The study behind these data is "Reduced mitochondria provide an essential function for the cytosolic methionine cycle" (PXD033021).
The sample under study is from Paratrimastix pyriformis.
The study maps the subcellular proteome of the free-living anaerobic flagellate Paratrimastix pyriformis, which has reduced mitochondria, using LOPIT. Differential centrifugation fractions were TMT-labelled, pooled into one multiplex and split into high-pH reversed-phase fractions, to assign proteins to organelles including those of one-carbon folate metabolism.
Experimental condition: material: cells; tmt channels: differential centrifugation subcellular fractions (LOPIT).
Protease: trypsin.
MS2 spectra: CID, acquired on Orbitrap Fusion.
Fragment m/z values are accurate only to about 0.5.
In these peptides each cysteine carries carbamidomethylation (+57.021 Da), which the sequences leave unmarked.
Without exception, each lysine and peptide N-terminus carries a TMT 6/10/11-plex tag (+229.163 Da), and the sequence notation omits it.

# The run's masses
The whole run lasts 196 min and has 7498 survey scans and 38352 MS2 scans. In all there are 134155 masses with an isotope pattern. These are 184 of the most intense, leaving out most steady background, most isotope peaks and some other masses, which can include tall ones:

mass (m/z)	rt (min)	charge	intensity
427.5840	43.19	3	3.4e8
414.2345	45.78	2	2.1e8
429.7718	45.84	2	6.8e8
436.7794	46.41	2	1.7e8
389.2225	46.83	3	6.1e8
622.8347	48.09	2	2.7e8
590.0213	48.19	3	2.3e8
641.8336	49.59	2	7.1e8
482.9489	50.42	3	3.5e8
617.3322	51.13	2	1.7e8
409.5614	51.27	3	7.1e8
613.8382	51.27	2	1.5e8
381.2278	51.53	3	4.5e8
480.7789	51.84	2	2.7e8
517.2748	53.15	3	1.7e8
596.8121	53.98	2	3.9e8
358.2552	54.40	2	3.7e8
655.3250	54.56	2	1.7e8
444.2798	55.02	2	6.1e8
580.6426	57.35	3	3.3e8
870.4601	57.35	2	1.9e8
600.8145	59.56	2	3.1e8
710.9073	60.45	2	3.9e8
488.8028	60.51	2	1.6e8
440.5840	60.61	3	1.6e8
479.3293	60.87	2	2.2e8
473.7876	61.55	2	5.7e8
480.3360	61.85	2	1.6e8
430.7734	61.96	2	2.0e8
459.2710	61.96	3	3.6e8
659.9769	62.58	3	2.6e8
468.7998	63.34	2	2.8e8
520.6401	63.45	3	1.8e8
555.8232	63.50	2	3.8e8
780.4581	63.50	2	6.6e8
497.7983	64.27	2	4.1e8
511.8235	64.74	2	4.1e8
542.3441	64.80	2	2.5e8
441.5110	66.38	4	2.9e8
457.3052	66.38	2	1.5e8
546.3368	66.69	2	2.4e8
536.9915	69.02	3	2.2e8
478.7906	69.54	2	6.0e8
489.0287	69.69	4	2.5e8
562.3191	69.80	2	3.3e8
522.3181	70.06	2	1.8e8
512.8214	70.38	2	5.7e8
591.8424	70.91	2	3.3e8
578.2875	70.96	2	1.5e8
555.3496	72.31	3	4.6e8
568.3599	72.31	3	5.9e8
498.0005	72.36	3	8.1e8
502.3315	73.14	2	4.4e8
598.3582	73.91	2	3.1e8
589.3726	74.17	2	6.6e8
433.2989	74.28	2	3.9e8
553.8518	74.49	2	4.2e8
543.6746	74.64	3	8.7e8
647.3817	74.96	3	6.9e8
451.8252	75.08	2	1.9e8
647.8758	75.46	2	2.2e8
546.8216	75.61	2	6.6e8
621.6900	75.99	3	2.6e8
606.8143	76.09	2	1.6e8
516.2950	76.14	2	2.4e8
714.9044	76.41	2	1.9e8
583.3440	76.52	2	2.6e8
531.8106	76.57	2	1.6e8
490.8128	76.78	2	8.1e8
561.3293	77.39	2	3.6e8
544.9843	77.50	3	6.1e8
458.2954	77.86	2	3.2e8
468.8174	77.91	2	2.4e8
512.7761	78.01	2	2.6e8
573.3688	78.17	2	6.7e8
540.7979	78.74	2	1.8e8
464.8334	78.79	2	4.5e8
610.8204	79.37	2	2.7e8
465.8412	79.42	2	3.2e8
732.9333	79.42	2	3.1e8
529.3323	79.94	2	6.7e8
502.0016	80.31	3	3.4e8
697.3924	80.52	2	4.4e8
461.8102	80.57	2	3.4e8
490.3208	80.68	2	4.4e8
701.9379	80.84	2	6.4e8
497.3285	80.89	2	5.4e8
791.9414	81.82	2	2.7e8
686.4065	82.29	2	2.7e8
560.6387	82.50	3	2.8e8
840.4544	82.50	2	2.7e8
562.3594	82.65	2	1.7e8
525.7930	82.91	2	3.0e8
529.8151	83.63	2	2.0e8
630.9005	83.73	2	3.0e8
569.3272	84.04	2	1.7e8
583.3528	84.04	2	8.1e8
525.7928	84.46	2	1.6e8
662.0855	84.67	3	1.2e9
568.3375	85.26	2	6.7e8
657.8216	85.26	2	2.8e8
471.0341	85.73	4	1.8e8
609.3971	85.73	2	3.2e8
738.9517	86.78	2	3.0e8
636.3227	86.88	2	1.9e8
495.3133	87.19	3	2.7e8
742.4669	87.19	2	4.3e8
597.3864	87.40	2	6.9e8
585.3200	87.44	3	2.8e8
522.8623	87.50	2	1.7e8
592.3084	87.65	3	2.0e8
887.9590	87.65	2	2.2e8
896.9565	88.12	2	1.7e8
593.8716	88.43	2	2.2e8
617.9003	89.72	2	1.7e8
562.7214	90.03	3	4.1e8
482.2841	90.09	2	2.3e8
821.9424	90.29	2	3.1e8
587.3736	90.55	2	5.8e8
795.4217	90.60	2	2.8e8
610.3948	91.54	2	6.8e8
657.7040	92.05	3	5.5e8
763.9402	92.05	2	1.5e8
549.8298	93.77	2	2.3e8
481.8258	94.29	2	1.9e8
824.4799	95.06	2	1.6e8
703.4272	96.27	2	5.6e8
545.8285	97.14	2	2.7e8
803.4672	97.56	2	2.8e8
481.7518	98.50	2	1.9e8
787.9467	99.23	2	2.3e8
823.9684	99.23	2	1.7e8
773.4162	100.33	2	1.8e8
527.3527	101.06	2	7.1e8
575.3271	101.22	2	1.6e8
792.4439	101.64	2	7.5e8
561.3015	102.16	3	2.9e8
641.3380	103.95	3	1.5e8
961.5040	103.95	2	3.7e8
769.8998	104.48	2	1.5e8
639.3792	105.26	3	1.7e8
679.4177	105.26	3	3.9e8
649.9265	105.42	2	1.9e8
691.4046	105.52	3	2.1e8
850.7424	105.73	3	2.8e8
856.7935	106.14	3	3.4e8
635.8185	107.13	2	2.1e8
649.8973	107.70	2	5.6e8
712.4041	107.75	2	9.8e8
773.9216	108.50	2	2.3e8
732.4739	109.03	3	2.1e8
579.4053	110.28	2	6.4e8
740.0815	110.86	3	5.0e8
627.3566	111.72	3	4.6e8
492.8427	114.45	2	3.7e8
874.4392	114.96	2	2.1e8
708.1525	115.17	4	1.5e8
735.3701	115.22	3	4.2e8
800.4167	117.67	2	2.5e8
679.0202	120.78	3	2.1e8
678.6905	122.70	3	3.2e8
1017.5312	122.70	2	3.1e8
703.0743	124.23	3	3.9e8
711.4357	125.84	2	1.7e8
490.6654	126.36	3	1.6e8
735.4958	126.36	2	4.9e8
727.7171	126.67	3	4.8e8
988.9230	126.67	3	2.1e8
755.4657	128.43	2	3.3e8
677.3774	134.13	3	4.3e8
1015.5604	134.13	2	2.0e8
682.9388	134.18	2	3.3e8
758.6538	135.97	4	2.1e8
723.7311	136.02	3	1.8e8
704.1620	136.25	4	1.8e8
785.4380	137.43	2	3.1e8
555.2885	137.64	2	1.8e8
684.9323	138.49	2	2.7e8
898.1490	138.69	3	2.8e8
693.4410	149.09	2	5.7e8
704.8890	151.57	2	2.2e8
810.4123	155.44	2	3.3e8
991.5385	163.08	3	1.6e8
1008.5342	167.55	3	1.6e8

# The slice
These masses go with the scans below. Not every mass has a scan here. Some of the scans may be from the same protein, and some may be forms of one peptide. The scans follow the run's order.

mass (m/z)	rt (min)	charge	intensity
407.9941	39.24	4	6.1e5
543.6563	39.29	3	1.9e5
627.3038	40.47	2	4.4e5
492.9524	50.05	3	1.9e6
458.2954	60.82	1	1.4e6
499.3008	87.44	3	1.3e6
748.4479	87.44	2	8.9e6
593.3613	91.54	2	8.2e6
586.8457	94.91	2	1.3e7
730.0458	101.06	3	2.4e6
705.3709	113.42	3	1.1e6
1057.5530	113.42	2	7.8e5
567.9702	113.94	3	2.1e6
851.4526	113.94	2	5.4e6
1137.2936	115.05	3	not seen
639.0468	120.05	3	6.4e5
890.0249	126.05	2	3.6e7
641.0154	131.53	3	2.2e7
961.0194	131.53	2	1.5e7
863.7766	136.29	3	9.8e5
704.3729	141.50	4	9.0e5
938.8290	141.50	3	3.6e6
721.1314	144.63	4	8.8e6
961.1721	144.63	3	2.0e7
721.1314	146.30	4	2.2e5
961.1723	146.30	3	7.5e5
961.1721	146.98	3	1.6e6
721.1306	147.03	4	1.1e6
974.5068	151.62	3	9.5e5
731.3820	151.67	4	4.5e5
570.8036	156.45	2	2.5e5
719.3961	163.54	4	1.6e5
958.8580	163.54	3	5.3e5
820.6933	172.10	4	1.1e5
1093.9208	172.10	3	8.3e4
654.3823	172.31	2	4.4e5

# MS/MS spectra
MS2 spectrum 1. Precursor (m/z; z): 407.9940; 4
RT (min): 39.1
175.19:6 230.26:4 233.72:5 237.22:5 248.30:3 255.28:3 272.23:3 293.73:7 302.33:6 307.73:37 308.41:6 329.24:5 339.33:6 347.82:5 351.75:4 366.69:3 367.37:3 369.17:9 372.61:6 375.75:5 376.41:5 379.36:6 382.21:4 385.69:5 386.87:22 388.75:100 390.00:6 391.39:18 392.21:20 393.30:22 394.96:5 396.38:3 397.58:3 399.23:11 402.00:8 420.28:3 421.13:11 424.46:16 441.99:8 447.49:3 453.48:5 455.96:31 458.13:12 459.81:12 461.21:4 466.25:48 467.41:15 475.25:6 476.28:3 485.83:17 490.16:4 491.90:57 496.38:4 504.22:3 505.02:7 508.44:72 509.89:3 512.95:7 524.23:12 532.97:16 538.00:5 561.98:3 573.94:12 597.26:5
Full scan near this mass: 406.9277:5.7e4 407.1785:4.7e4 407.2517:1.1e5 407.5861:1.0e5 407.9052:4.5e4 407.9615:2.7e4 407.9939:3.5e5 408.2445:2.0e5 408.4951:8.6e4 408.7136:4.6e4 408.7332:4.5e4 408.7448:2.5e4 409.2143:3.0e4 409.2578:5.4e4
Peptide: VERPAGAPRPPPR (firm)
Fragment assignments: 388.75 (b9+++) | 508.44 (y10++) | 466.25 (y4+) | 307.73 (b3++) | 455.96 (b7++) | 485.83 (b12+++) | 424.46 (y8++) | 467.41 (y4+ 13C) | 459.81 (y9++) | 458.13 (b2+) | 421.13 (b10+++) | 369.17 (y3+) | 175.19 (y1+) | 329.24 (b1+) | 272.23 (y2+)

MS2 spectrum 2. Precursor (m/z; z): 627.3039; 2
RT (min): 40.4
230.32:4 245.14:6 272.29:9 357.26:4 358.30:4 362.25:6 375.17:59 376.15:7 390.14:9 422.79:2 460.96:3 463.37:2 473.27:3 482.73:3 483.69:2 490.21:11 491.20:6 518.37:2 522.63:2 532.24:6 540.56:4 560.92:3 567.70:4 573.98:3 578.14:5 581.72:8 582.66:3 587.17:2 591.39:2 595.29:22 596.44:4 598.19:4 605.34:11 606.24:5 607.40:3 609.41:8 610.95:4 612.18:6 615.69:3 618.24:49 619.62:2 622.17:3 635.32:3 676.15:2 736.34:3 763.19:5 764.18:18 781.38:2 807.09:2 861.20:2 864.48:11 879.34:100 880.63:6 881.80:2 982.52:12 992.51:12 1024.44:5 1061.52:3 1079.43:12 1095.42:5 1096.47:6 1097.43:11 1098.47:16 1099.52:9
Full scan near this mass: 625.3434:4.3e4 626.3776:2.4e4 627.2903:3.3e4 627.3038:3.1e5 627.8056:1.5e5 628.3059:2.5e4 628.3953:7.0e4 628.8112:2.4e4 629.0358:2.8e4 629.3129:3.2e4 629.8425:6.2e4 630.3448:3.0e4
Peptide: CTSGEDLSR (firm)
Fragment assignments: 879.34 (b6+) | 375.17 (y3+) | 618.24 (prec-H2O++) | 764.18 (b5+) | 1079.43 (b8+) | 992.51 (b7+) | 490.21 (y4+) | 864.48 (y8+) | 390.14 (b1+) | 376.15 (y3+ 13C) | 245.14 (y2-NH3+) | 362.25 (a1+) | 578.14 (b3+) | 357.26 (y3-H2O+) | 1061.52 (b8-H2O+) | 736.34 (a5+) | 635.32 (b4+)

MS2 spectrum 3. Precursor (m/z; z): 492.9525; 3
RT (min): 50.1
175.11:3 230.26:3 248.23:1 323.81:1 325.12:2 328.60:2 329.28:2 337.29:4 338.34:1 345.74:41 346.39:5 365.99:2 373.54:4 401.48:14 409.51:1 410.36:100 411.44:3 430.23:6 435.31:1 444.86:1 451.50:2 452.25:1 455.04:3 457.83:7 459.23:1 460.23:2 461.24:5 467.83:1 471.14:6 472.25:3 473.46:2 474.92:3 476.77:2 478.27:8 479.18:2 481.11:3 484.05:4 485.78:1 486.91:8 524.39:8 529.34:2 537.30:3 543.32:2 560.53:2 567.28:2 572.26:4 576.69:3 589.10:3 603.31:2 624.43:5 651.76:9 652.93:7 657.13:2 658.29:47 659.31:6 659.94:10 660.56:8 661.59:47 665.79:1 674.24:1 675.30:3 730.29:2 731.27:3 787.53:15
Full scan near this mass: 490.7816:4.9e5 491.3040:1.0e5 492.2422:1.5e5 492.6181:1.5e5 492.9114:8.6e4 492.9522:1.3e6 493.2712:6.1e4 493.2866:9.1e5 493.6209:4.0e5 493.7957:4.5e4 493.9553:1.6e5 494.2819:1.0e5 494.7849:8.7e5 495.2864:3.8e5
Peptide: AELDETGKR (firm)
Fragment assignments: 410.36 (y5++) | 658.29 (b4+) | 345.74 (y4++) | 787.53 (b5+) | 401.48 (y5-H2O++) | 651.76 (b8++) | 486.91 (prec-H2O+++) | 524.39 (y7++) | 659.31 (b4+ 13C) | 430.23 (b2+) | 175.11 (y1+)

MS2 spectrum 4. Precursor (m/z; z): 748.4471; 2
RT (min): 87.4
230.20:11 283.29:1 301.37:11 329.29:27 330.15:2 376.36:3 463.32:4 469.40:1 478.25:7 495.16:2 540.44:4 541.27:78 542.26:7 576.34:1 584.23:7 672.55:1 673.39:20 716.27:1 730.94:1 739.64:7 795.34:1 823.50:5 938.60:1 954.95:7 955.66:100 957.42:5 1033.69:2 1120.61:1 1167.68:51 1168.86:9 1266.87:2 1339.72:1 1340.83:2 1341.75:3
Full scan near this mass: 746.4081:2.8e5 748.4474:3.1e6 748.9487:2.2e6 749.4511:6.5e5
Peptide: VPDPNAPLSK (firm)
Fragment assignments: 955.66 (y7+) | 541.27 (b3+) | 1167.68 (y9+) | 329.29 (b1+) | 673.39 (y4+) | 301.37 (a1+) | 1168.86 (y9+ 13C) | 584.23 (y9++) | 739.64 (prec-H2O++) | 542.26 (b3+ 13C) | 478.25 (y7++) | 823.50 (b6+) | 463.32 (y2+) | 376.36 (y1+) | 1033.69 (b8+) | 938.60 (y7-NH3+) | 1120.61 (b9+) | 576.34 (y3+)

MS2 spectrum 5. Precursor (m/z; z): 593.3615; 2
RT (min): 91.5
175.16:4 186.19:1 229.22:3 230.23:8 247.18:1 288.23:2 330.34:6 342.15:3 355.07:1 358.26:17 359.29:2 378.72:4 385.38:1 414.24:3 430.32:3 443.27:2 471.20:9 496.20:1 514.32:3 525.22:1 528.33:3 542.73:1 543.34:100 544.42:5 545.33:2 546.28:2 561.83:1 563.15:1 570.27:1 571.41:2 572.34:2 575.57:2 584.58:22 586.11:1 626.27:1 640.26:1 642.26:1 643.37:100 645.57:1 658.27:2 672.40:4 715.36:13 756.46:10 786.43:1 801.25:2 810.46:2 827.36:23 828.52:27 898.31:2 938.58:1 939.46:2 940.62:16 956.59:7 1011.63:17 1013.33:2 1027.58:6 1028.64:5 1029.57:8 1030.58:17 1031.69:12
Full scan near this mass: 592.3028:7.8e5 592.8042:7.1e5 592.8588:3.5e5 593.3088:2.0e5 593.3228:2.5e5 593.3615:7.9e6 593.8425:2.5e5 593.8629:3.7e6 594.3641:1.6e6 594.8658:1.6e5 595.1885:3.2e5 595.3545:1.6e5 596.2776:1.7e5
Peptide: QLGDLALAR (firm)
Fragment assignments: 543.34 (y5+) | 643.37 (b4+) | 828.52 (y8+) | 827.36 (b6+) | 584.58 (prec-H2O++) | 358.26 (b1+) | 1011.63 (b8+) | 940.62 (b7+) | 715.36 (y7+) | 756.46 (b5+) | 471.20 (b2+) | 330.34 (a1+) | 544.42 (y5+ 13C) | 175.16 (y1+) | 528.33 (b3+) | 229.22 (y2-NH3+) | 342.15 (y3-NH3+) | 430.32 (y4+) | 359.29 (y3+) | 658.27 (y6+)

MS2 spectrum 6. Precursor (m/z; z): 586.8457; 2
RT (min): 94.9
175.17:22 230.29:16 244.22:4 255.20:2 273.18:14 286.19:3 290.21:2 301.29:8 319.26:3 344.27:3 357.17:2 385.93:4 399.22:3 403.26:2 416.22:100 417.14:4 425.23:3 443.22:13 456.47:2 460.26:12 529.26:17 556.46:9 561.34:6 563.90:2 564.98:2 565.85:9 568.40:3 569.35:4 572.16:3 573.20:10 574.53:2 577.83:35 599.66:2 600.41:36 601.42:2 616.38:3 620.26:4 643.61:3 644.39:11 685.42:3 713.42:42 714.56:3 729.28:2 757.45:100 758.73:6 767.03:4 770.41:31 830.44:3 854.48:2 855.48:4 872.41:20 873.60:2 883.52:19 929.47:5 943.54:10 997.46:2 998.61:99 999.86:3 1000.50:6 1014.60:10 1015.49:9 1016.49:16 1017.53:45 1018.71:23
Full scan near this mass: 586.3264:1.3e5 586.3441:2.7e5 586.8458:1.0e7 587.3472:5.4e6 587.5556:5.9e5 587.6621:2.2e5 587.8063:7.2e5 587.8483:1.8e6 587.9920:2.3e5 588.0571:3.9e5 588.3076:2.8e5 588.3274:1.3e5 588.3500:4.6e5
Peptide: ADLAIGLDR (firm)
Fragment assignments: 757.45 (y7+) | 416.22 (b2+) | 998.61 (b8+) | 713.42 (b5+) | 600.41 (b4+) | 577.83 (prec-H2O++) | 770.41 (b6+) | 175.17 (y1+) | 872.41 (y8+) | 883.52 (b7+) | 529.26 (b3+) | 273.18 (a1+) | 443.22 (y4-NH3+) | 460.26 (y4+) | 644.39 (y6+) | 573.20 (y5+) | 301.29 (b1+) | 417.14 (b2+ 13C) | 685.42 (a5+) | 714.56 (b5+ 13C) | 399.22 (b2-NH3+) | 403.26 (y3+) | 873.60 (y8+ 13C) | 601.42 (b4+ 13C) | 854.48 (y8-H2O+) | 290.21 (y2+)

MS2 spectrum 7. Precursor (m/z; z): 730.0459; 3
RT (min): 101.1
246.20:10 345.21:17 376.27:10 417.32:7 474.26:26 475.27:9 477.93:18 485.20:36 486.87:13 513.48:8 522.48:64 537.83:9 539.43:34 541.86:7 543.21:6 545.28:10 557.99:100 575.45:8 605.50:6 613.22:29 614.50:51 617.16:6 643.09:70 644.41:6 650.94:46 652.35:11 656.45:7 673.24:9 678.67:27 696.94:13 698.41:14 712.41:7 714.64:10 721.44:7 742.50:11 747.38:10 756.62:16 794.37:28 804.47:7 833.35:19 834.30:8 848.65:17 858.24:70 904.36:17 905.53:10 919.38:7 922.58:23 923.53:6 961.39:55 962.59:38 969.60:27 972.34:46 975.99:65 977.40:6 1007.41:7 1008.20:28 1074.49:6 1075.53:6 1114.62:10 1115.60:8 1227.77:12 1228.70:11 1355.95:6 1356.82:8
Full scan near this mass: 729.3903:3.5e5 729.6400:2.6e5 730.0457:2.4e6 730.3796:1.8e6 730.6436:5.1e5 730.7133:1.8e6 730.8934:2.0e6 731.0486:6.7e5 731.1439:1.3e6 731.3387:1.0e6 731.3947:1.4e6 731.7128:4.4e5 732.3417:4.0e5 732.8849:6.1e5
Peptide: AELAQTEAALGACQAEVAR (firm)
Fragment assignments: 557.99 (b9++) | 643.09 (b11++) | 858.24 (b15++) | 522.48 (b8++) | 961.39 (y9+) | 614.50 (b10++) | 972.34 (b17++ or b7+) | 962.59 (y9+ 13C) | 678.67 (b12++) | 474.26 (y4+) | 922.58 (b16++) | 833.35 (y7+) | 345.21 (y3+) | 904.36 (y8+) | 486.87 (b7++) | 1227.77 (b10+) | 742.50 (b5+) | 1228.70 (b10+ 13C) | 905.53 (y8+ 13C) | 545.28 (y5+) | 246.20 (y2+) | 1114.62 (b9+) | 475.27 (y4+ 13C) | 537.83 (y10++) | 673.24 (y6+ or y13++) | 834.30 (y7+ 13C) | 1115.60 (b9+ 13C) | 1007.41 (b18++) | 417.32 (y7++) | 1074.49 (y10+) | 543.21 (b3+) | 605.50 (b10-H2O++)

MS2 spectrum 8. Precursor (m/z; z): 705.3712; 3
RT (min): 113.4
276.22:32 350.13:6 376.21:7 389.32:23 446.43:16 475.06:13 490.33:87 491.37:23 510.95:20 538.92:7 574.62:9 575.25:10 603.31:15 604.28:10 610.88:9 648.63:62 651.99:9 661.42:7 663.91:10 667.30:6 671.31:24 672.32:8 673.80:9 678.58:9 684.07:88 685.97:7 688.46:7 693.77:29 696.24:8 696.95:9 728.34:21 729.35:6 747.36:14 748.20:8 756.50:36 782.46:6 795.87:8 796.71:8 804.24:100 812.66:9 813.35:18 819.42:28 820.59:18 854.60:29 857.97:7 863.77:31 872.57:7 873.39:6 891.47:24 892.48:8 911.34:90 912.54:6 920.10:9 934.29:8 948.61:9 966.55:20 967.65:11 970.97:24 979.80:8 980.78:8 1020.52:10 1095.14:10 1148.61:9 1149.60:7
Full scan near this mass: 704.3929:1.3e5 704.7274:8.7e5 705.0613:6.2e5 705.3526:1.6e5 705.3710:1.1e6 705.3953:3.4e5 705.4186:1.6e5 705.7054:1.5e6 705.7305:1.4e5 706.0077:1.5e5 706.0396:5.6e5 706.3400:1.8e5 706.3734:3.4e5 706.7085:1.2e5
Peptide: SASPVGYEQFDTITITR (firm)
Fragment assignments: 804.24 (b13-H2O++) | 911.34 (b15-H2O++) | 490.33 (y4+) | 648.63 (b10++) | 756.50 (b12++) | 276.22 (y2+) | 863.77 (b14++ or y15++) | 854.60 (b14-H2O++) | 693.77 (y11++) | 819.42 (y7+) | 671.31 (b5+) | 970.97 (b16++) | 891.47 (b7+) | 389.32 (y3+) | 491.37 (y4+ 13C) | 728.34 (b6+) | 966.55 (y8+) | 510.95 (b8++) | 813.35 (b13++) | 603.31 (y5+) | 747.36 (b12-H2O++) | 475.06 (b3+ or y8-H2O++) | 967.65 (y8+ 13C) | 1020.52 (b8+) | 575.25 (b9++) | 1148.61 (b9+) | 920.10 (b15++) | 696.95 (b11-H2O++) | 892.48 (b7+ 13C) | 672.32 (b5+ 13C) | 538.92 (y9-H2O++) | 1149.60 (b9+ 13C) | 729.35 (b6+ 13C)

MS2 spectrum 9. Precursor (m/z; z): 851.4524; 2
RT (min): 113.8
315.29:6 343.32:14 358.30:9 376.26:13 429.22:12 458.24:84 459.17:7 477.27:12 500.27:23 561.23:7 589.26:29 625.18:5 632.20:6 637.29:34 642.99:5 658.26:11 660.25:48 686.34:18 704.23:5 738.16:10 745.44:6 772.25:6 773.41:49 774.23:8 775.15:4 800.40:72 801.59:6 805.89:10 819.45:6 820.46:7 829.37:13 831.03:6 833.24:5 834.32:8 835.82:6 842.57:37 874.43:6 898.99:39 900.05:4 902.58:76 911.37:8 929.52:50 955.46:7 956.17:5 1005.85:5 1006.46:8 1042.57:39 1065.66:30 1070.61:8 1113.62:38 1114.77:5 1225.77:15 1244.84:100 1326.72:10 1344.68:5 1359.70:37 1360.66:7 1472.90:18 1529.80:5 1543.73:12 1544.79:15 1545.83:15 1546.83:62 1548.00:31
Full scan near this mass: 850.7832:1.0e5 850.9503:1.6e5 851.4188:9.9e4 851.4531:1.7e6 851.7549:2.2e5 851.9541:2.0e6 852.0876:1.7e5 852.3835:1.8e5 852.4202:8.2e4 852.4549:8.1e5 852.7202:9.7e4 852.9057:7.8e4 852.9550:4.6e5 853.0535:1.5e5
Peptide: LDMALEYCTK (firm)
Fragment assignments: 1244.84 (y8+) | 458.24 (b2+) | 902.58 (b6+) | 800.40 (y4+) | 929.52 (y5+) | 773.41 (b5+) | 660.25 (b4+) | 1042.57 (y6+) | 1113.62 (y7+) | 1359.70 (y9+) | 842.57 (prec-H2O++) | 637.29 (y3+) | 1065.66 (b7+) | 589.26 (b3+) | 1225.77 (b8+) | 343.32 (b1+) | 376.26 (y1+) | 477.27 (y2+) | 1326.72 (b9+) | 358.30 (y1-H2O+) | 911.37 (y5-H2O+) | 774.23 (b5+ 13C) | 459.17 (b2+ 13C) | 1360.66 (y9+ 13C) | 561.23 (a3+) | 632.20 (a4+) | 745.44 (a5+) | 801.59 (y4+ 13C) | 874.43 (a6+) | 315.29 (a1+) | 1114.77 (y7+ 13C)

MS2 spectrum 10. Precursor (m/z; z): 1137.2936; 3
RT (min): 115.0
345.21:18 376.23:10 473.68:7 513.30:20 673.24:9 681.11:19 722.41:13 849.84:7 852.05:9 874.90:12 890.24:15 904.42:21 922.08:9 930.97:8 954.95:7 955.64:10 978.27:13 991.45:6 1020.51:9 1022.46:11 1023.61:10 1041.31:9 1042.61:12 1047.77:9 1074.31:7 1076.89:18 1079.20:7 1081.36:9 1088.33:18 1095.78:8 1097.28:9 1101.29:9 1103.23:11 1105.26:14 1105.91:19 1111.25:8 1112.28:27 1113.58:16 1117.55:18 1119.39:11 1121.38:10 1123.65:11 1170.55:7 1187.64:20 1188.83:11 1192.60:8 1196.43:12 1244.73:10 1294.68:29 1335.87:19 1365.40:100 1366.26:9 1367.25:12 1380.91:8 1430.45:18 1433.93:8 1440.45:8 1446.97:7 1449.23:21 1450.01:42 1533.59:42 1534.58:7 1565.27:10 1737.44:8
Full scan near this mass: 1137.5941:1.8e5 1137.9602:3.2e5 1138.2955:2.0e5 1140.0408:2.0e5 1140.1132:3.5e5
Peptide: EEPPRPVAPVAAPAPVATTAAPAPVAAPAPAPTQ (good)
Fragment assignments: 1533.59 (b31++) | 1294.68 (b25++) | 1112.28 (b21++) | 904.42 (y10-H2O+ or b16++) | 1449.23 (b29++) | 513.30 (y5+) | 1187.64 (y13+) | 681.11 (y7+) | 345.21 (y3+) | 1076.89 (b20++) | 722.41 (b12++) | 1196.43 (b23++) | 1103.23 (b21-H2O++) | 1188.83 (y13+ 13C) | 1244.73 (b24++) | 1041.31 (b19++) | 1440.45 (b29-H2O++) | 1170.55 (y13-NH3+)

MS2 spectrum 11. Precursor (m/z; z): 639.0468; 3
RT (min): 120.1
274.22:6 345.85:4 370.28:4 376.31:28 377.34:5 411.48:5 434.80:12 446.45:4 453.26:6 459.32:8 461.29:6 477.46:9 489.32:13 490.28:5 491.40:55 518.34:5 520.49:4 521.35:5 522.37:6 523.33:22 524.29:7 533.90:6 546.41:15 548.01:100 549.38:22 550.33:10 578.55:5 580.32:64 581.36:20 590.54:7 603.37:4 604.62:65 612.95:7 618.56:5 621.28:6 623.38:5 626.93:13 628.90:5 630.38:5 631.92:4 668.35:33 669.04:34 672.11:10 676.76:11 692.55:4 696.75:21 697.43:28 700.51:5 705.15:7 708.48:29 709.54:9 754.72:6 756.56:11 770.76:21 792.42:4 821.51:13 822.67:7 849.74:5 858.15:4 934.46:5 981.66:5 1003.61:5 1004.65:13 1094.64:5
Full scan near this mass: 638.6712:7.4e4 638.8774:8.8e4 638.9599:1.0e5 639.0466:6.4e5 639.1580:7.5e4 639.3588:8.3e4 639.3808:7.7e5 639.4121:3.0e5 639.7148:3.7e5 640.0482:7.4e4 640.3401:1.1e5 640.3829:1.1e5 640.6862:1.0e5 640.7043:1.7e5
Peptide: MHIQEIIIQGFK (firm)
Fragment assignments: 548.01 (b7++) | 604.62 (b8++) | 580.32 (y3+) | 491.40 (b6++) | 668.35 (b9++) | 708.48 (y4+) | 376.31 (y1+) | 523.33 (y2+) | 696.75 (b10++) | 770.76 (b11++) | 581.36 (y3+ 13C) | 821.51 (y5+) | 434.80 (b5++) | 822.67 (y5+ 13C) | 1094.64 (b7+) | 981.66 (b6+) | 377.34 (y1+ 13C) | 370.28 (b4++)

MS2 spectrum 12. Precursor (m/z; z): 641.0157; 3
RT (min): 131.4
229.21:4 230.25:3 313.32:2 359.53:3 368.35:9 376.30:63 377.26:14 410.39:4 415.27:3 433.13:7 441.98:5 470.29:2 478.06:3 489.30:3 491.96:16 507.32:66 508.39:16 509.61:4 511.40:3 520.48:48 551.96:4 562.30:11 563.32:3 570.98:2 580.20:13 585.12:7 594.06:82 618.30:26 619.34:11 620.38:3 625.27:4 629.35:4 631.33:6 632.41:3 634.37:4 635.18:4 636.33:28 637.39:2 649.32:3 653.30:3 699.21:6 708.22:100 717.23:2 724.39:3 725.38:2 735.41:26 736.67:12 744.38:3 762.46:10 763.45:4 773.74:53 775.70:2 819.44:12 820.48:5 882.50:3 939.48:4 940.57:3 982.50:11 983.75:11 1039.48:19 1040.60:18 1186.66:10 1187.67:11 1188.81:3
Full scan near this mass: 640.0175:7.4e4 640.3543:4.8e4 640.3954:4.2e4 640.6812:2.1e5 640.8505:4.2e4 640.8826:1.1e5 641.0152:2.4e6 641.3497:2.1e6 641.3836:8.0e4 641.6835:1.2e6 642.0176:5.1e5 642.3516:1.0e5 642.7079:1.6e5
Peptide: GQFSLGYGFVEMK (firm)
Fragment assignments: 708.22 (b11++) | 594.06 (b9++) | 507.32 (y2+) | 376.30 (y1+) | 773.74 (b12++) | 520.48 (b8++) | 636.33 (y3+) | 618.30 (y3-H2O+) | 735.41 (y4+) | 1039.48 (b8+) | 491.96 (b7++) | 508.39 (y2+ 13C) | 377.26 (y1+ 13C) | 580.20 (y8++) | 819.44 (b6+) | 562.30 (b3+) | 982.50 (b7+) | 1186.66 (b9+) | 762.46 (b5+) | 368.35 (y4++) | 631.33 (b4-H2O+) | 820.48 (b6+ 13C) | 410.39 (b6++) | 551.96 (y7++) | 763.45 (b5+ 13C) | 939.48 (y6+) | 489.30 (y2-H2O+) | 563.32 (b3+ 13C) | 744.38 (b5-H2O+) | 882.50 (y5+) | 415.27 (b2+) | 649.32 (b4+) | 511.40 (b8-H2O++) | 470.29 (y6++) | 637.39 (y3+ 13C)

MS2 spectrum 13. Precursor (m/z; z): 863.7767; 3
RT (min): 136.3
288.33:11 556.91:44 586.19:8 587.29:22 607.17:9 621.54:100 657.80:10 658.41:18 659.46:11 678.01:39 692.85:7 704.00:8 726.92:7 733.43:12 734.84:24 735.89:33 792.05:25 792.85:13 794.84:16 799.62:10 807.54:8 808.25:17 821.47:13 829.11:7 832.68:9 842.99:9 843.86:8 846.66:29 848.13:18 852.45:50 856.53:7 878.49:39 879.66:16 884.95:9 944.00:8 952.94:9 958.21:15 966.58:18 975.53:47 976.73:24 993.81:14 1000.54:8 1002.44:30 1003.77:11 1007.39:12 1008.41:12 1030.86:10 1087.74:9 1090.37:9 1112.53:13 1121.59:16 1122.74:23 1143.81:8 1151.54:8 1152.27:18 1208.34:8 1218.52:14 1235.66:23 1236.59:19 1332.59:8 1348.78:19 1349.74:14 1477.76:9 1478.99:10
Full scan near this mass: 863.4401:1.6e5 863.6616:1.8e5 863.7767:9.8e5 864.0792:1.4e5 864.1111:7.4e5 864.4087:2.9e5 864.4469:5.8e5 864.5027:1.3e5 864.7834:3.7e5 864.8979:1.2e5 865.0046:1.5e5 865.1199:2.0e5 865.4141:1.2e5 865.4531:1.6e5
Peptide: no confident match

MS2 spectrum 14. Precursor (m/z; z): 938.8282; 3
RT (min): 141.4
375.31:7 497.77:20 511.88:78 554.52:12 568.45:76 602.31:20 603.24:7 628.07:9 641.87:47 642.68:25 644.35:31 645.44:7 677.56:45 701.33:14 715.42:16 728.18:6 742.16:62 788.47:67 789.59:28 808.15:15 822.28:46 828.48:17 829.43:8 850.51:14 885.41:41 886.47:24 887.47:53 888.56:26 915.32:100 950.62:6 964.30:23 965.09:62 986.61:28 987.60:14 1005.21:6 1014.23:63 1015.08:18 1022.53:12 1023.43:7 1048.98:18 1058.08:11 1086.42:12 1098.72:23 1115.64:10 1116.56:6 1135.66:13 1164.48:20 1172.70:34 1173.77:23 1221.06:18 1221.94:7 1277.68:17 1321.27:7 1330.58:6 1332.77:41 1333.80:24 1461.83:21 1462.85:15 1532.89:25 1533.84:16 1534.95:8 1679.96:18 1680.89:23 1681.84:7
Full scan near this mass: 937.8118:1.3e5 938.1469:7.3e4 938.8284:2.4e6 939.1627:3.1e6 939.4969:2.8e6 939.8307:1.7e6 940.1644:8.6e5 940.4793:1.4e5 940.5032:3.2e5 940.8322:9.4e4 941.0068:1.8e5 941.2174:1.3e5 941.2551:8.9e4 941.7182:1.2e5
Peptide: TTPDALGHLFAECGEVVSVNIISR (firm)
Fragment assignments: 915.32 (b15++) | 511.88 (b8++) | 568.45 (b9++) | 788.47 (y7+) | 1014.23 (b17++) | 742.16 (b12++) | 887.47 (y8+) | 641.87 (b10++) | 822.28 (b13++) | 677.56 (b11++) | 885.41 (b7+) | 1332.77 (y12+) | 1172.70 (y11+) | 644.35 (b4+) | 789.59 (y7+ 13C) | 986.61 (y9+) | 888.56 (y8+ 13C) | 1532.89 (y14+) | 1333.80 (y12+ 13C) | 886.47 (b7+ 13C) | 964.30 (b16++) | 1680.89 (y15+ 13C) | 1173.77 (y11+ 13C) | 1461.83 (y13+) | 602.31 (y5+) | 1164.48 (b20++) | 1048.98 (b18-H2O++ or b18-NH3++) | 1679.96 (y15+) | 1221.06 (b21++) | 828.48 (b6+) | 1533.84 (y14+ 13C) | 715.42 (b5+) | 1462.85 (y13+ 13C) | 850.51 (b14++) | 987.60 (y9+ 13C) | 701.33 (y6+) | 1135.66 (b9+) | 1086.42 (y20++) | 1022.53 (b8+) | 1115.64 (y10+) | 829.43 (b6+ 13C) | 645.44 (b4+ 13C) | 375.31 (y3+) | 603.24 (y5+ 13C) | 1023.43 (b8+ 13C) | 1116.56 (y10+ 13C) | 1005.21 (b17-H2O++)

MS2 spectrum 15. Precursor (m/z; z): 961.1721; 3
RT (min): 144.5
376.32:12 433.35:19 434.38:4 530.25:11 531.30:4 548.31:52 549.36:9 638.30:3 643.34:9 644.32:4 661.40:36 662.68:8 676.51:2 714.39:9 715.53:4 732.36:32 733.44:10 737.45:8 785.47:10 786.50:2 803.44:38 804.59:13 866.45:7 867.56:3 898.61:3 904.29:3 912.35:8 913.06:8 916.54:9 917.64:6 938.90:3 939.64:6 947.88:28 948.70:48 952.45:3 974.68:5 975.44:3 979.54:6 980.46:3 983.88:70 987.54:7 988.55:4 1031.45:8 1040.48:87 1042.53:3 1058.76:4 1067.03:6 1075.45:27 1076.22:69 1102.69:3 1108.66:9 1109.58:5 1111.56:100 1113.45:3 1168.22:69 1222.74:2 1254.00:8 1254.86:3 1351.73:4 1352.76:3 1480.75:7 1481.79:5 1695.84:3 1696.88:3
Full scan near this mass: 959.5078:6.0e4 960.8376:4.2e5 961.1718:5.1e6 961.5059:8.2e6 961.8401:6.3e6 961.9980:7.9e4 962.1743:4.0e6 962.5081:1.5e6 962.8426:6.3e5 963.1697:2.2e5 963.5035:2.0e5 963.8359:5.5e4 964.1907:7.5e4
Peptide: GFGFVELENEESQQAAIAALN[Deamidated]GK (firm)
Fragment assignments: 1040.48 (b17++) | 983.88 (b16++) | 548.31 (y3+) | 803.44 (y6+) | 661.40 (y4+) | 732.36 (y5+) | 947.88 (b15++) | 1075.45 (b18++) | 433.35 (y2+) | 804.59 (y6+ 13C) | 376.32 (y1+) | 530.25 (y3-H2O+ or y9++) | 733.44 (y5+ 13C) | 785.47 (y6-H2O+) | 714.39 (y5-H2O+) | 643.34 (y4-H2O+) | 916.54 (y7+) | 1108.66 (b8+) | 549.36 (y3+ 13C) | 737.45 (b5+) | 1031.45 (b17-H2O++ or b17-NH3++) | 1254.00 (b22++) | 912.35 (b14++) | 987.54 (y8+) | 1480.75 (b11+) | 866.45 (b6+) | 917.64 (y7+ 13C) | 979.54 (b7+) | 1109.58 (b8+ 13C) | 1481.79 (b11+ 13C) | 715.53 (y5-H2O+ 13C) | 1351.73 (b10+) | 988.55 (y8+ 13C) | 644.32 (y4-H2O+ 13C) | 1058.76 (y9+) | 638.30 (b4+) | 980.46 (b7+ 13C) | 1352.76 (b10+ 13C) | 898.61 (y7-H2O+) | 867.56 (b6+ 13C) | 952.45 (y16++) | 938.90 (b15-H2O++) | 1695.84 (b13+) | 1696.88 (b13+ 13C) | 1222.74 (b9+)

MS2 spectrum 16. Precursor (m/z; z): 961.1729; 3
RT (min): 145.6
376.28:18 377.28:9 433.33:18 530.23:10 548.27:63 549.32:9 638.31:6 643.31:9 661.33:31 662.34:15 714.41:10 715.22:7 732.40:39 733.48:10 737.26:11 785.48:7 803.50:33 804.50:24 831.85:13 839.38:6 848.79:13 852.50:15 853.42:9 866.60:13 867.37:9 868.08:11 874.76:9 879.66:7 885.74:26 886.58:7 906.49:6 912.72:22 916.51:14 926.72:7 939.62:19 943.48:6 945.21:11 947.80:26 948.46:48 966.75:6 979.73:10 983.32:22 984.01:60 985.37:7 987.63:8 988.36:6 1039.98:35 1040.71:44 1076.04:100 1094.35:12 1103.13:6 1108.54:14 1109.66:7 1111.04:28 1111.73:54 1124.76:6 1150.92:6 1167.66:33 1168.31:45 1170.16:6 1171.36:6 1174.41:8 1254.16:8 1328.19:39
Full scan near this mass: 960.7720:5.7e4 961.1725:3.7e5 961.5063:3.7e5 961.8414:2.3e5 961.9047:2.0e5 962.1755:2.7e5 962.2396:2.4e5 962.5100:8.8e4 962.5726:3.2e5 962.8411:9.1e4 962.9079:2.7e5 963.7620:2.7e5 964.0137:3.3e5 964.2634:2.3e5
Same precursor as scan 15. Shared peaks include scan 15's y1+, y2+, y3+, y4+, y5+, y6+, y7+ and y8+.
Peptide: GFGFVELENEESQQAAIAALN[Deamidated]GK (firm)
Fragment assignments: 548.27 (y3+) | 732.40 (y5+) | 1039.98 (b17++) | 1167.66 (b20++) | 803.50 (y6+) | 661.33 (y4+) | 1111.04 (b19++) | 947.80 (b15++) | 912.72 (b14++) | 983.32 (b16++) | 376.28 (y1+) | 433.33 (y2+) | 662.34 (y4+ 13C) | 916.51 (y7+) | 1108.54 (b8+) | 848.79 (b13++) | 737.26 (b5+) | 714.41 (y5-H2O+) | 530.23 (y3-H2O+) | 733.48 (y5+ 13C) | 643.31 (y4-H2O+) | 549.32 (y3+ 13C) | 987.63 (y8+) | 785.48 (y6-H2O+) | 1109.66 (b8+ 13C) | 839.38 (b13-H2O++) | 638.31 (b4+)

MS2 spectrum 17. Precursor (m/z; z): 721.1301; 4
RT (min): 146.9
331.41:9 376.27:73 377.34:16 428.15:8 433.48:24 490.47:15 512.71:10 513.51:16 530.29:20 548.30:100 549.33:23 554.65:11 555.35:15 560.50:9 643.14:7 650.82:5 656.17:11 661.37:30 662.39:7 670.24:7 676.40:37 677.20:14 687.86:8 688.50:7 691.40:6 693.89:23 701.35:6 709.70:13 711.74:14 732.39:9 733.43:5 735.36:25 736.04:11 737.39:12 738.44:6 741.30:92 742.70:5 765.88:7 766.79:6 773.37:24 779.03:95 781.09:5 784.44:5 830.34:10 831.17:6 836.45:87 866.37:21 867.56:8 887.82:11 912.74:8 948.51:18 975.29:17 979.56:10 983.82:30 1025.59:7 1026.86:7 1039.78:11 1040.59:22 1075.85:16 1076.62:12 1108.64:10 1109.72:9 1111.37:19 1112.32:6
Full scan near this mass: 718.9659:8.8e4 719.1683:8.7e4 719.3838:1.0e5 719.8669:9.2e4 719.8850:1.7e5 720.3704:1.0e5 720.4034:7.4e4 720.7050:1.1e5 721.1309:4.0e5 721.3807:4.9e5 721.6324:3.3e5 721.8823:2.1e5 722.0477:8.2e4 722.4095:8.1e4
The same neutral mass as scan 15, at another charge, but 2 min later. Shared peaks include that scan's b7+, b8+, b16++, b18++, y1+, y3+, y4+ and y5+.
Peptide: GFGFVELENEESQQAAIAALN[Deamidated]GK (good)
Fragment assignments: 548.30 (y3+) | 741.30 (b11++) | 376.27 (y1+) | 676.40 (b10++) | 983.82 (b16++) | 661.37 (y4+) | 549.33 (y3+ 13C) | 866.37 (b6+) | 530.29 (y3-H2O+ or y9++) | 1111.37 (b19++) | 1075.85 (b18++) | 377.34 (y1+ 13C) | 737.39 (b5+) | 979.56 (b7+) | 1108.64 (b8+) | 830.34 (y14++) | 331.41 (y4++) | 732.39 (y5+) | 867.56 (b6+ 13C) | 662.39 (y4+ 13C) | 765.88 (y13++) | 701.35 (y12++) | 738.44 (b5+ 13C) | 784.44 (b12++)

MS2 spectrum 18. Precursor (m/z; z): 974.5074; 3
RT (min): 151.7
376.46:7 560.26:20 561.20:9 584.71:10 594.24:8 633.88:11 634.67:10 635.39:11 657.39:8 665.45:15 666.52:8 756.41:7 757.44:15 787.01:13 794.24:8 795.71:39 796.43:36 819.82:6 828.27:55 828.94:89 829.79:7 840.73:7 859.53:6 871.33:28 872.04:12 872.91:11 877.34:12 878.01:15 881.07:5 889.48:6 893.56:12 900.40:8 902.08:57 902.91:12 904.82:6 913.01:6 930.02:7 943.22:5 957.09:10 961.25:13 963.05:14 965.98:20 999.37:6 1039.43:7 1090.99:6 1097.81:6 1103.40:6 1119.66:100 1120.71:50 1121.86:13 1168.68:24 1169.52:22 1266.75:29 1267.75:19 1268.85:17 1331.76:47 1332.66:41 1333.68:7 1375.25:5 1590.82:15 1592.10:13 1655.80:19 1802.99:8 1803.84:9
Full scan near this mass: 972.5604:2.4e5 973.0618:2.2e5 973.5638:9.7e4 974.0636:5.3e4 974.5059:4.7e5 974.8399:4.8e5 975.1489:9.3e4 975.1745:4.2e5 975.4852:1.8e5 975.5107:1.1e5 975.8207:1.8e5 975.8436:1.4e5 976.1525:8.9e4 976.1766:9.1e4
Peptide: AAEALADPAEYPNLFPDLEAAM[Oxidation]K (firm)
Fragment assignments: 1119.66 (y8+) | 902.08 (b15++) | 828.27 (b14++) | 1120.71 (y8+ 13C) | 1331.76 (b11+) | 1332.66 (b11+ 13C) | 795.71 (y12++) | 1266.75 (y9+) | 1168.68 (b10+) | 1169.52 (b10+ 13C) | 1267.75 (y9+ 13C) | 1655.80 (b14+) | 1590.82 (y12+) | 665.45 (y4+) | 787.01 (y12-H2O++) | 877.34 (y13++) | 633.88 (y9++) | 1803.84 (b15+ 13C) | 1802.99 (b15+) | 657.39 (b11-H2O++ or a5+) | 376.46 (y1+) | 756.41 (b6+) | 889.48 (y6-H2O+)

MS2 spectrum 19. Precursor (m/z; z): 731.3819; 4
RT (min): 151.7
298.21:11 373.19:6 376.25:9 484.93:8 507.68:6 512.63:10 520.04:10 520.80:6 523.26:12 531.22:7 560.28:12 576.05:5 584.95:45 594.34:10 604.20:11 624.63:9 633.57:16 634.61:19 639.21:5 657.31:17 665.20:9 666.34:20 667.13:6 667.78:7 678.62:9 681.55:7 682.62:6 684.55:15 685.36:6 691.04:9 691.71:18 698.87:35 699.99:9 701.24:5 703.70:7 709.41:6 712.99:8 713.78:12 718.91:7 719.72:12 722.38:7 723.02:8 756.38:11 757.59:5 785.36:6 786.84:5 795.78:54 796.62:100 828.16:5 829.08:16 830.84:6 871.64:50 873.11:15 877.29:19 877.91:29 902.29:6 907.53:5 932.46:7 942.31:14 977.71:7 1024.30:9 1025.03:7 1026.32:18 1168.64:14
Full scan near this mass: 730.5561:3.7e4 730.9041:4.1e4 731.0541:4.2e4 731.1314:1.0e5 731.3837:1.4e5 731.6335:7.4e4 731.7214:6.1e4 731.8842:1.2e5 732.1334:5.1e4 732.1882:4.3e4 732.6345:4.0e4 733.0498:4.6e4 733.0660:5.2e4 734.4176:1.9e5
Peptide: AAEALADPAEYPNLFPDLEAAM[Oxidation]K at M+1 (firm)
Fragment assignments: 795.78 (y12++) | 871.64 (b7+) | 584.95 (b10++) | 877.91 (y13++) | 666.34 (b11++) | 1026.32 (y16++) | 657.31 (b11-H2O++ or a5+) | 1168.64 (b10+) | 942.31 (y14++) | 523.26 (y2+) | 560.28 (y8++) | 756.38 (b6+) | 594.34 (y3+) | 376.25 (y1+) | 665.20 (y4+) | 977.71 (y15++) | 907.53 (y6+)

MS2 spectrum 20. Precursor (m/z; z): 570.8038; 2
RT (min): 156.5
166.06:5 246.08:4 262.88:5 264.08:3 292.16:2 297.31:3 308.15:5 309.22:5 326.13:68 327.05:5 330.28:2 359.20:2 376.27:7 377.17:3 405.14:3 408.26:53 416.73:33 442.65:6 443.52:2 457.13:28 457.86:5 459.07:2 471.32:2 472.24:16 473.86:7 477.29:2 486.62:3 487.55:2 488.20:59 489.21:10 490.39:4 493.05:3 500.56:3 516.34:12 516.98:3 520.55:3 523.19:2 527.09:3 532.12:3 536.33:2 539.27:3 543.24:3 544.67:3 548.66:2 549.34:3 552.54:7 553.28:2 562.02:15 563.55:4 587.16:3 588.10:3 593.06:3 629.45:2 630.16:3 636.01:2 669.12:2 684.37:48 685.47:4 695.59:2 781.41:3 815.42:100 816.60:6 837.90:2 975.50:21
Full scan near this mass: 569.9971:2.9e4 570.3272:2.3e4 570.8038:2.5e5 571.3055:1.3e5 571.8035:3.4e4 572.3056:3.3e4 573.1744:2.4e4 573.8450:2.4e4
Peptide: EIVLMCF (firm)
Fragment assignments: 815.42 (b5+) | 326.13 (y2+) | 684.37 (b4+) | 457.13 (y3+) | 975.50 (b6+) | 472.24 (b2+) | 562.02 (prec-H2O++) | 816.60 (b5+ 13C) | 166.06 (y1+) | 308.15 (y2-H2O+) | 685.47 (b4+ 13C) | 553.28 (b3-H2O+) | 359.20 (b1+)

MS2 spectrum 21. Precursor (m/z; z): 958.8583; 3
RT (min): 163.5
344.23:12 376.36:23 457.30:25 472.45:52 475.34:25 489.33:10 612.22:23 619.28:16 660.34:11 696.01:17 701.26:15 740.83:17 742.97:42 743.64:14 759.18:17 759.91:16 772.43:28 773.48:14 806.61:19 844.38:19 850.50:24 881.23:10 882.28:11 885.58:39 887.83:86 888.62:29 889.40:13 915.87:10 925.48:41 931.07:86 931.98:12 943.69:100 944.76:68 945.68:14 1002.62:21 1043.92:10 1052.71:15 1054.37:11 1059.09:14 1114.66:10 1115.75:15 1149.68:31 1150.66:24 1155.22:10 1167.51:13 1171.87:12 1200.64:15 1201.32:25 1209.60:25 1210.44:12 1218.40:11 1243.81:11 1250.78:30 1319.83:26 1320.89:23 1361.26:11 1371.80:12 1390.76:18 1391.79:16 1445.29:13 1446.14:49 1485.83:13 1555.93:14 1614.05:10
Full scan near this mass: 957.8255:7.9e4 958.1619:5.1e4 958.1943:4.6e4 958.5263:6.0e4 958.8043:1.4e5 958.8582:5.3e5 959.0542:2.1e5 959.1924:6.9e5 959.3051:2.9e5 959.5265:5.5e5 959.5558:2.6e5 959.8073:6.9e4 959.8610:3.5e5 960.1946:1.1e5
Peptide: NLPFALNDEQLAGLFNEFHVK (firm)
Fragment assignments: 742.97 (b11++) | 885.58 (b6+) | 1149.68 (y7+) | 772.43 (b5+) | 1319.83 (y9+) | 475.34 (y2+) | 457.30 (b2+) | 1209.60 (y19++) | 1150.66 (y7+ 13C) | 1320.89 (y9+ 13C) | 376.36 (y1+) | 1002.62 (y6+) | 1390.76 (y10+) | 696.01 (y10++) | 1391.79 (y10+ 13C) | 1200.64 (b19++ or y19-H2O++) | 1555.93 (b12+) | 773.48 (b5+ 13C) | 1371.80 (b10+) | 344.23 (b1+) | 1243.81 (b9+) | 881.23 (y13++) | 1114.66 (b8+)

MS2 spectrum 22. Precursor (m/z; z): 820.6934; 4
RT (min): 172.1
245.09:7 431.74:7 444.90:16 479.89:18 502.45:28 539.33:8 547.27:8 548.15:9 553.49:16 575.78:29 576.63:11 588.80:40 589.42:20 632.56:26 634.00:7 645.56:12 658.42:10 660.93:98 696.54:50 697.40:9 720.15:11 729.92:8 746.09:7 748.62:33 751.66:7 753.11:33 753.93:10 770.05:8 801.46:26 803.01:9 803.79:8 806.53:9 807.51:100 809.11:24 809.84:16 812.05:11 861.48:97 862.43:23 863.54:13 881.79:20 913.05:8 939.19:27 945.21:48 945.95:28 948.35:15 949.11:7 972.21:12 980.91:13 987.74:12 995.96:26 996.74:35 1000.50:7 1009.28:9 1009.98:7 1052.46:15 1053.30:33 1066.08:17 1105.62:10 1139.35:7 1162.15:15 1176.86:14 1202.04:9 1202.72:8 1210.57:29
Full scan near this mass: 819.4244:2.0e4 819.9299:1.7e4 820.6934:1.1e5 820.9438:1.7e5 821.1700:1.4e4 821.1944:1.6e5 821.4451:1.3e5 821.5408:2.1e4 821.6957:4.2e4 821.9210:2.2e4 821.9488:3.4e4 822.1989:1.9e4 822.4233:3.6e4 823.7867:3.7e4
Peptide: VFASNLPFALNDEQLAGLFN[Deamidated]EFHVK (good)
Fragment assignments: 807.51 (y19+++) | 660.93 (y9++) | 861.48 (b6+) | 696.54 (y10++) | 945.21 (b15++) | 588.80 (b9++) | 748.62 (b5+) | 753.11 (y11++) | 575.78 (y7++) | 1210.57 (y19++) | 502.45 (y6++) | 939.19 (y14++) | 995.96 (y15++) | 632.56 (y8++) | 862.43 (b6+ 13C) | 881.79 (y13++) | 444.90 (y5++) | 1052.46 (y16++) | 1176.86 (b9+) | 980.91 (b16++) | 1105.62 (b8+) | 1009.28 (b17++) | 547.27 (b3+) | 1139.35 (b19++)

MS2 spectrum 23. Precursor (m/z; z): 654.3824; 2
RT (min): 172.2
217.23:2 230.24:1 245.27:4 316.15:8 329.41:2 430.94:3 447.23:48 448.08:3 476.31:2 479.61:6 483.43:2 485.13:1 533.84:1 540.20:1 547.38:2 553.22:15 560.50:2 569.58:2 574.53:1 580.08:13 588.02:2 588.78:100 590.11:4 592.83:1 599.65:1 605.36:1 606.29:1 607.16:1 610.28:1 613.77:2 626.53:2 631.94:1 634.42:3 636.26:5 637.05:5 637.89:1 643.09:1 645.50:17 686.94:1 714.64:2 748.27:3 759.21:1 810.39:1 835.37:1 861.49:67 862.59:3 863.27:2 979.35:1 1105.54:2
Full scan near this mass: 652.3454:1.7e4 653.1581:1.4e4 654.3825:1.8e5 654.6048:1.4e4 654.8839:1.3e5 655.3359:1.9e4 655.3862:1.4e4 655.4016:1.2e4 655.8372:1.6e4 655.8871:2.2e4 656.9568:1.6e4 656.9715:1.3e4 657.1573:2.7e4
Compared with scan 22, the neutral mass is about 1971.99 Da lighter. Recurring here: that scan's b5+, b6+ and b8+.
Peptide: VFASNLPFAL (firm)
Fragment assignments: 861.49 (b6+) | 447.23 (y4+) | 645.50 (prec-H2O++) | 862.59 (b6+ 13C) | 748.27 (b5+) | 634.42 (b4+) | 448.08 (y4+ 13C) | 560.50 (y5+) | 1105.54 (b8+)

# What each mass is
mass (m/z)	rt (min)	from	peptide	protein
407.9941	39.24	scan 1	VERPAGAPRPPPR	Single-stranded TG1-3 DNA-binding protein (A0ABQ8UKZ5)
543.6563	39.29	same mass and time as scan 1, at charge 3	VERPAGAPRPPPR	Single-stranded TG1-3 DNA-binding protein (A0ABQ8UKZ5)
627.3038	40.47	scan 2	CTSGEDLSR	Zinc finger protein ZPR1 (A0ABQ8UQF1)
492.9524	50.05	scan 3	AELDETGKR	Structural maintenance of chromosomes protein (A0ABQ8UIM5)
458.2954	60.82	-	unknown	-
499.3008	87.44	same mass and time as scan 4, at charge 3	VPDPNAPLSK	Single-stranded TG1-3 DNA-binding protein (A0ABQ8UKZ5)
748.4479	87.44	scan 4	VPDPNAPLSK	Single-stranded TG1-3 DNA-binding protein (A0ABQ8UKZ5)
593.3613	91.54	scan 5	QLGDLALAR	Coatomer subunit beta (A0ABQ8U621)
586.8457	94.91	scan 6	ADLAIGLDR	Coatomer subunit beta (A0ABQ8U621)
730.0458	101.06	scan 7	AELAQTEAALGACQAEVAR	Structural maintenance of chromosomes protein (A0ABQ8UIM5)
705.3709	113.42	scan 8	SASPVGYEQFDTITITR	Structural maintenance of chromosomes protein (A0ABQ8UIM5)
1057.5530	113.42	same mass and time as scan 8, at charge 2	SASPVGYEQFDTITITR	Structural maintenance of chromosomes protein (A0ABQ8UIM5)
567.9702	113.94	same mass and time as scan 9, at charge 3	LDMALEYCTK	Coatomer subunit beta (A0ABQ8U621)
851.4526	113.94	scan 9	LDMALEYCTK	Coatomer subunit beta (A0ABQ8U621)
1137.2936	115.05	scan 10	EEPPRPVAPVAAPAPVATTAAPAPVAAPAPAPTQ	Single-stranded TG1-3 DNA-binding protein (A0ABQ8UKZ5)
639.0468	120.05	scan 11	MHIQEIIIQGFK	Structural maintenance of chromosomes protein (A0ABQ8UIM5)
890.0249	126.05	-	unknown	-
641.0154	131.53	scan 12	GQFSLGYGFVEMK	Single-stranded TG1-3 DNA-binding protein (A0ABQ8UKZ5)
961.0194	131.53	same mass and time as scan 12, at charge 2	GQFSLGYGFVEMK	Single-stranded TG1-3 DNA-binding protein (A0ABQ8UKZ5)
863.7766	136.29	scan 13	unknown	-
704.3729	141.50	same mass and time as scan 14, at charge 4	TTPDALGHLFAECGEVVSVNIISR	Single-stranded TG1-3 DNA-binding protein (A0ABQ8UKZ5)
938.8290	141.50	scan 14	TTPDALGHLFAECGEVVSVNIISR	Single-stranded TG1-3 DNA-binding protein (A0ABQ8UKZ5)
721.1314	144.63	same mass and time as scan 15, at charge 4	GFGFVELENEESQQAAIAALN[Deamidated]GK	Single-stranded TG1-3 DNA-binding protein (A0ABQ8UKZ5)
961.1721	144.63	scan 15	GFGFVELENEESQQAAIAALN[Deamidated]GK	Single-stranded TG1-3 DNA-binding protein (A0ABQ8UKZ5)
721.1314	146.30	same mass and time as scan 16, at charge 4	GFGFVELENEESQQAAIAALN[Deamidated]GK	Single-stranded TG1-3 DNA-binding protein (A0ABQ8UKZ5)
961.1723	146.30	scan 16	GFGFVELENEESQQAAIAALN[Deamidated]GK	Single-stranded TG1-3 DNA-binding protein (A0ABQ8UKZ5)
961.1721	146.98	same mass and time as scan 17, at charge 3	GFGFVELENEESQQAAIAALN[Deamidated]GK	Single-stranded TG1-3 DNA-binding protein (A0ABQ8UKZ5)
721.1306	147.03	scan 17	GFGFVELENEESQQAAIAALN[Deamidated]GK	Single-stranded TG1-3 DNA-binding protein (A0ABQ8UKZ5)
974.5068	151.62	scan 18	AAEALADPAEYPNLFPDLEAAM[Oxidation]K	Coatomer subunit beta (A0ABQ8U621)
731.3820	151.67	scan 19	AAEALADPAEYPNLFPDLEAAM[Oxidation]K at M+1	Coatomer subunit beta (A0ABQ8U621)
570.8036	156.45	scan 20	EIVLMCF	Zinc finger protein ZPR1 (A0ABQ8UQF1)
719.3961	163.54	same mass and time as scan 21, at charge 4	NLPFALNDEQLAGLFNEFHVK	Single-stranded TG1-3 DNA-binding protein (A0ABQ8UKZ5)
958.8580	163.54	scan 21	NLPFALNDEQLAGLFNEFHVK	Single-stranded TG1-3 DNA-binding protein (A0ABQ8UKZ5)
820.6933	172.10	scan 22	VFASNLPFALNDEQLAGLFN[Deamidated]EFHVK	Single-stranded TG1-3 DNA-binding protein (A0ABQ8UKZ5)
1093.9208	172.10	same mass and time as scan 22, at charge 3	VFASNLPFALNDEQLAGLFN[Deamidated]EFHVK	Single-stranded TG1-3 DNA-binding protein (A0ABQ8UKZ5)
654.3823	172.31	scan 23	VFASNLPFAL	Single-stranded TG1-3 DNA-binding protein (A0ABQ8UKZ5)

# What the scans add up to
- Scans 1, 4, 10, 12, 14, 15, 16, 17, 21, 22 and 23: 9 peptides of Single-stranded TG1-3 DNA-binding protein (PAPYR_3937, A0ABQ8UKZ5). These scans cover residues 14-50, 81-93, 155-164, 167-191, 205-227 and 241-274 of its 274 residues.
- Scans 2 and 20: 2 peptides of Zinc finger protein ZPR1 (PAPYR_5223, A0ABQ8UQF1). These scans cover residues 351-357 and 386-394 of its 555 residues.
- Scans 3, 7, 8 and 11: 4 peptides of Structural maintenance of chromosomes protein (PAPYR_5151, A0ABQ8UIM5). These scans cover residues 1-12, 89-105, 809-827 and 1125-1133 of its 1541 residues.
- Scans 5, 6, 9, 18 and 19: 4 peptides of Coatomer subunit beta (PAPYR_10406, A0ABQ8U621). These scans cover residues 13-31, 40-48 and 192-214 of its 408 residues.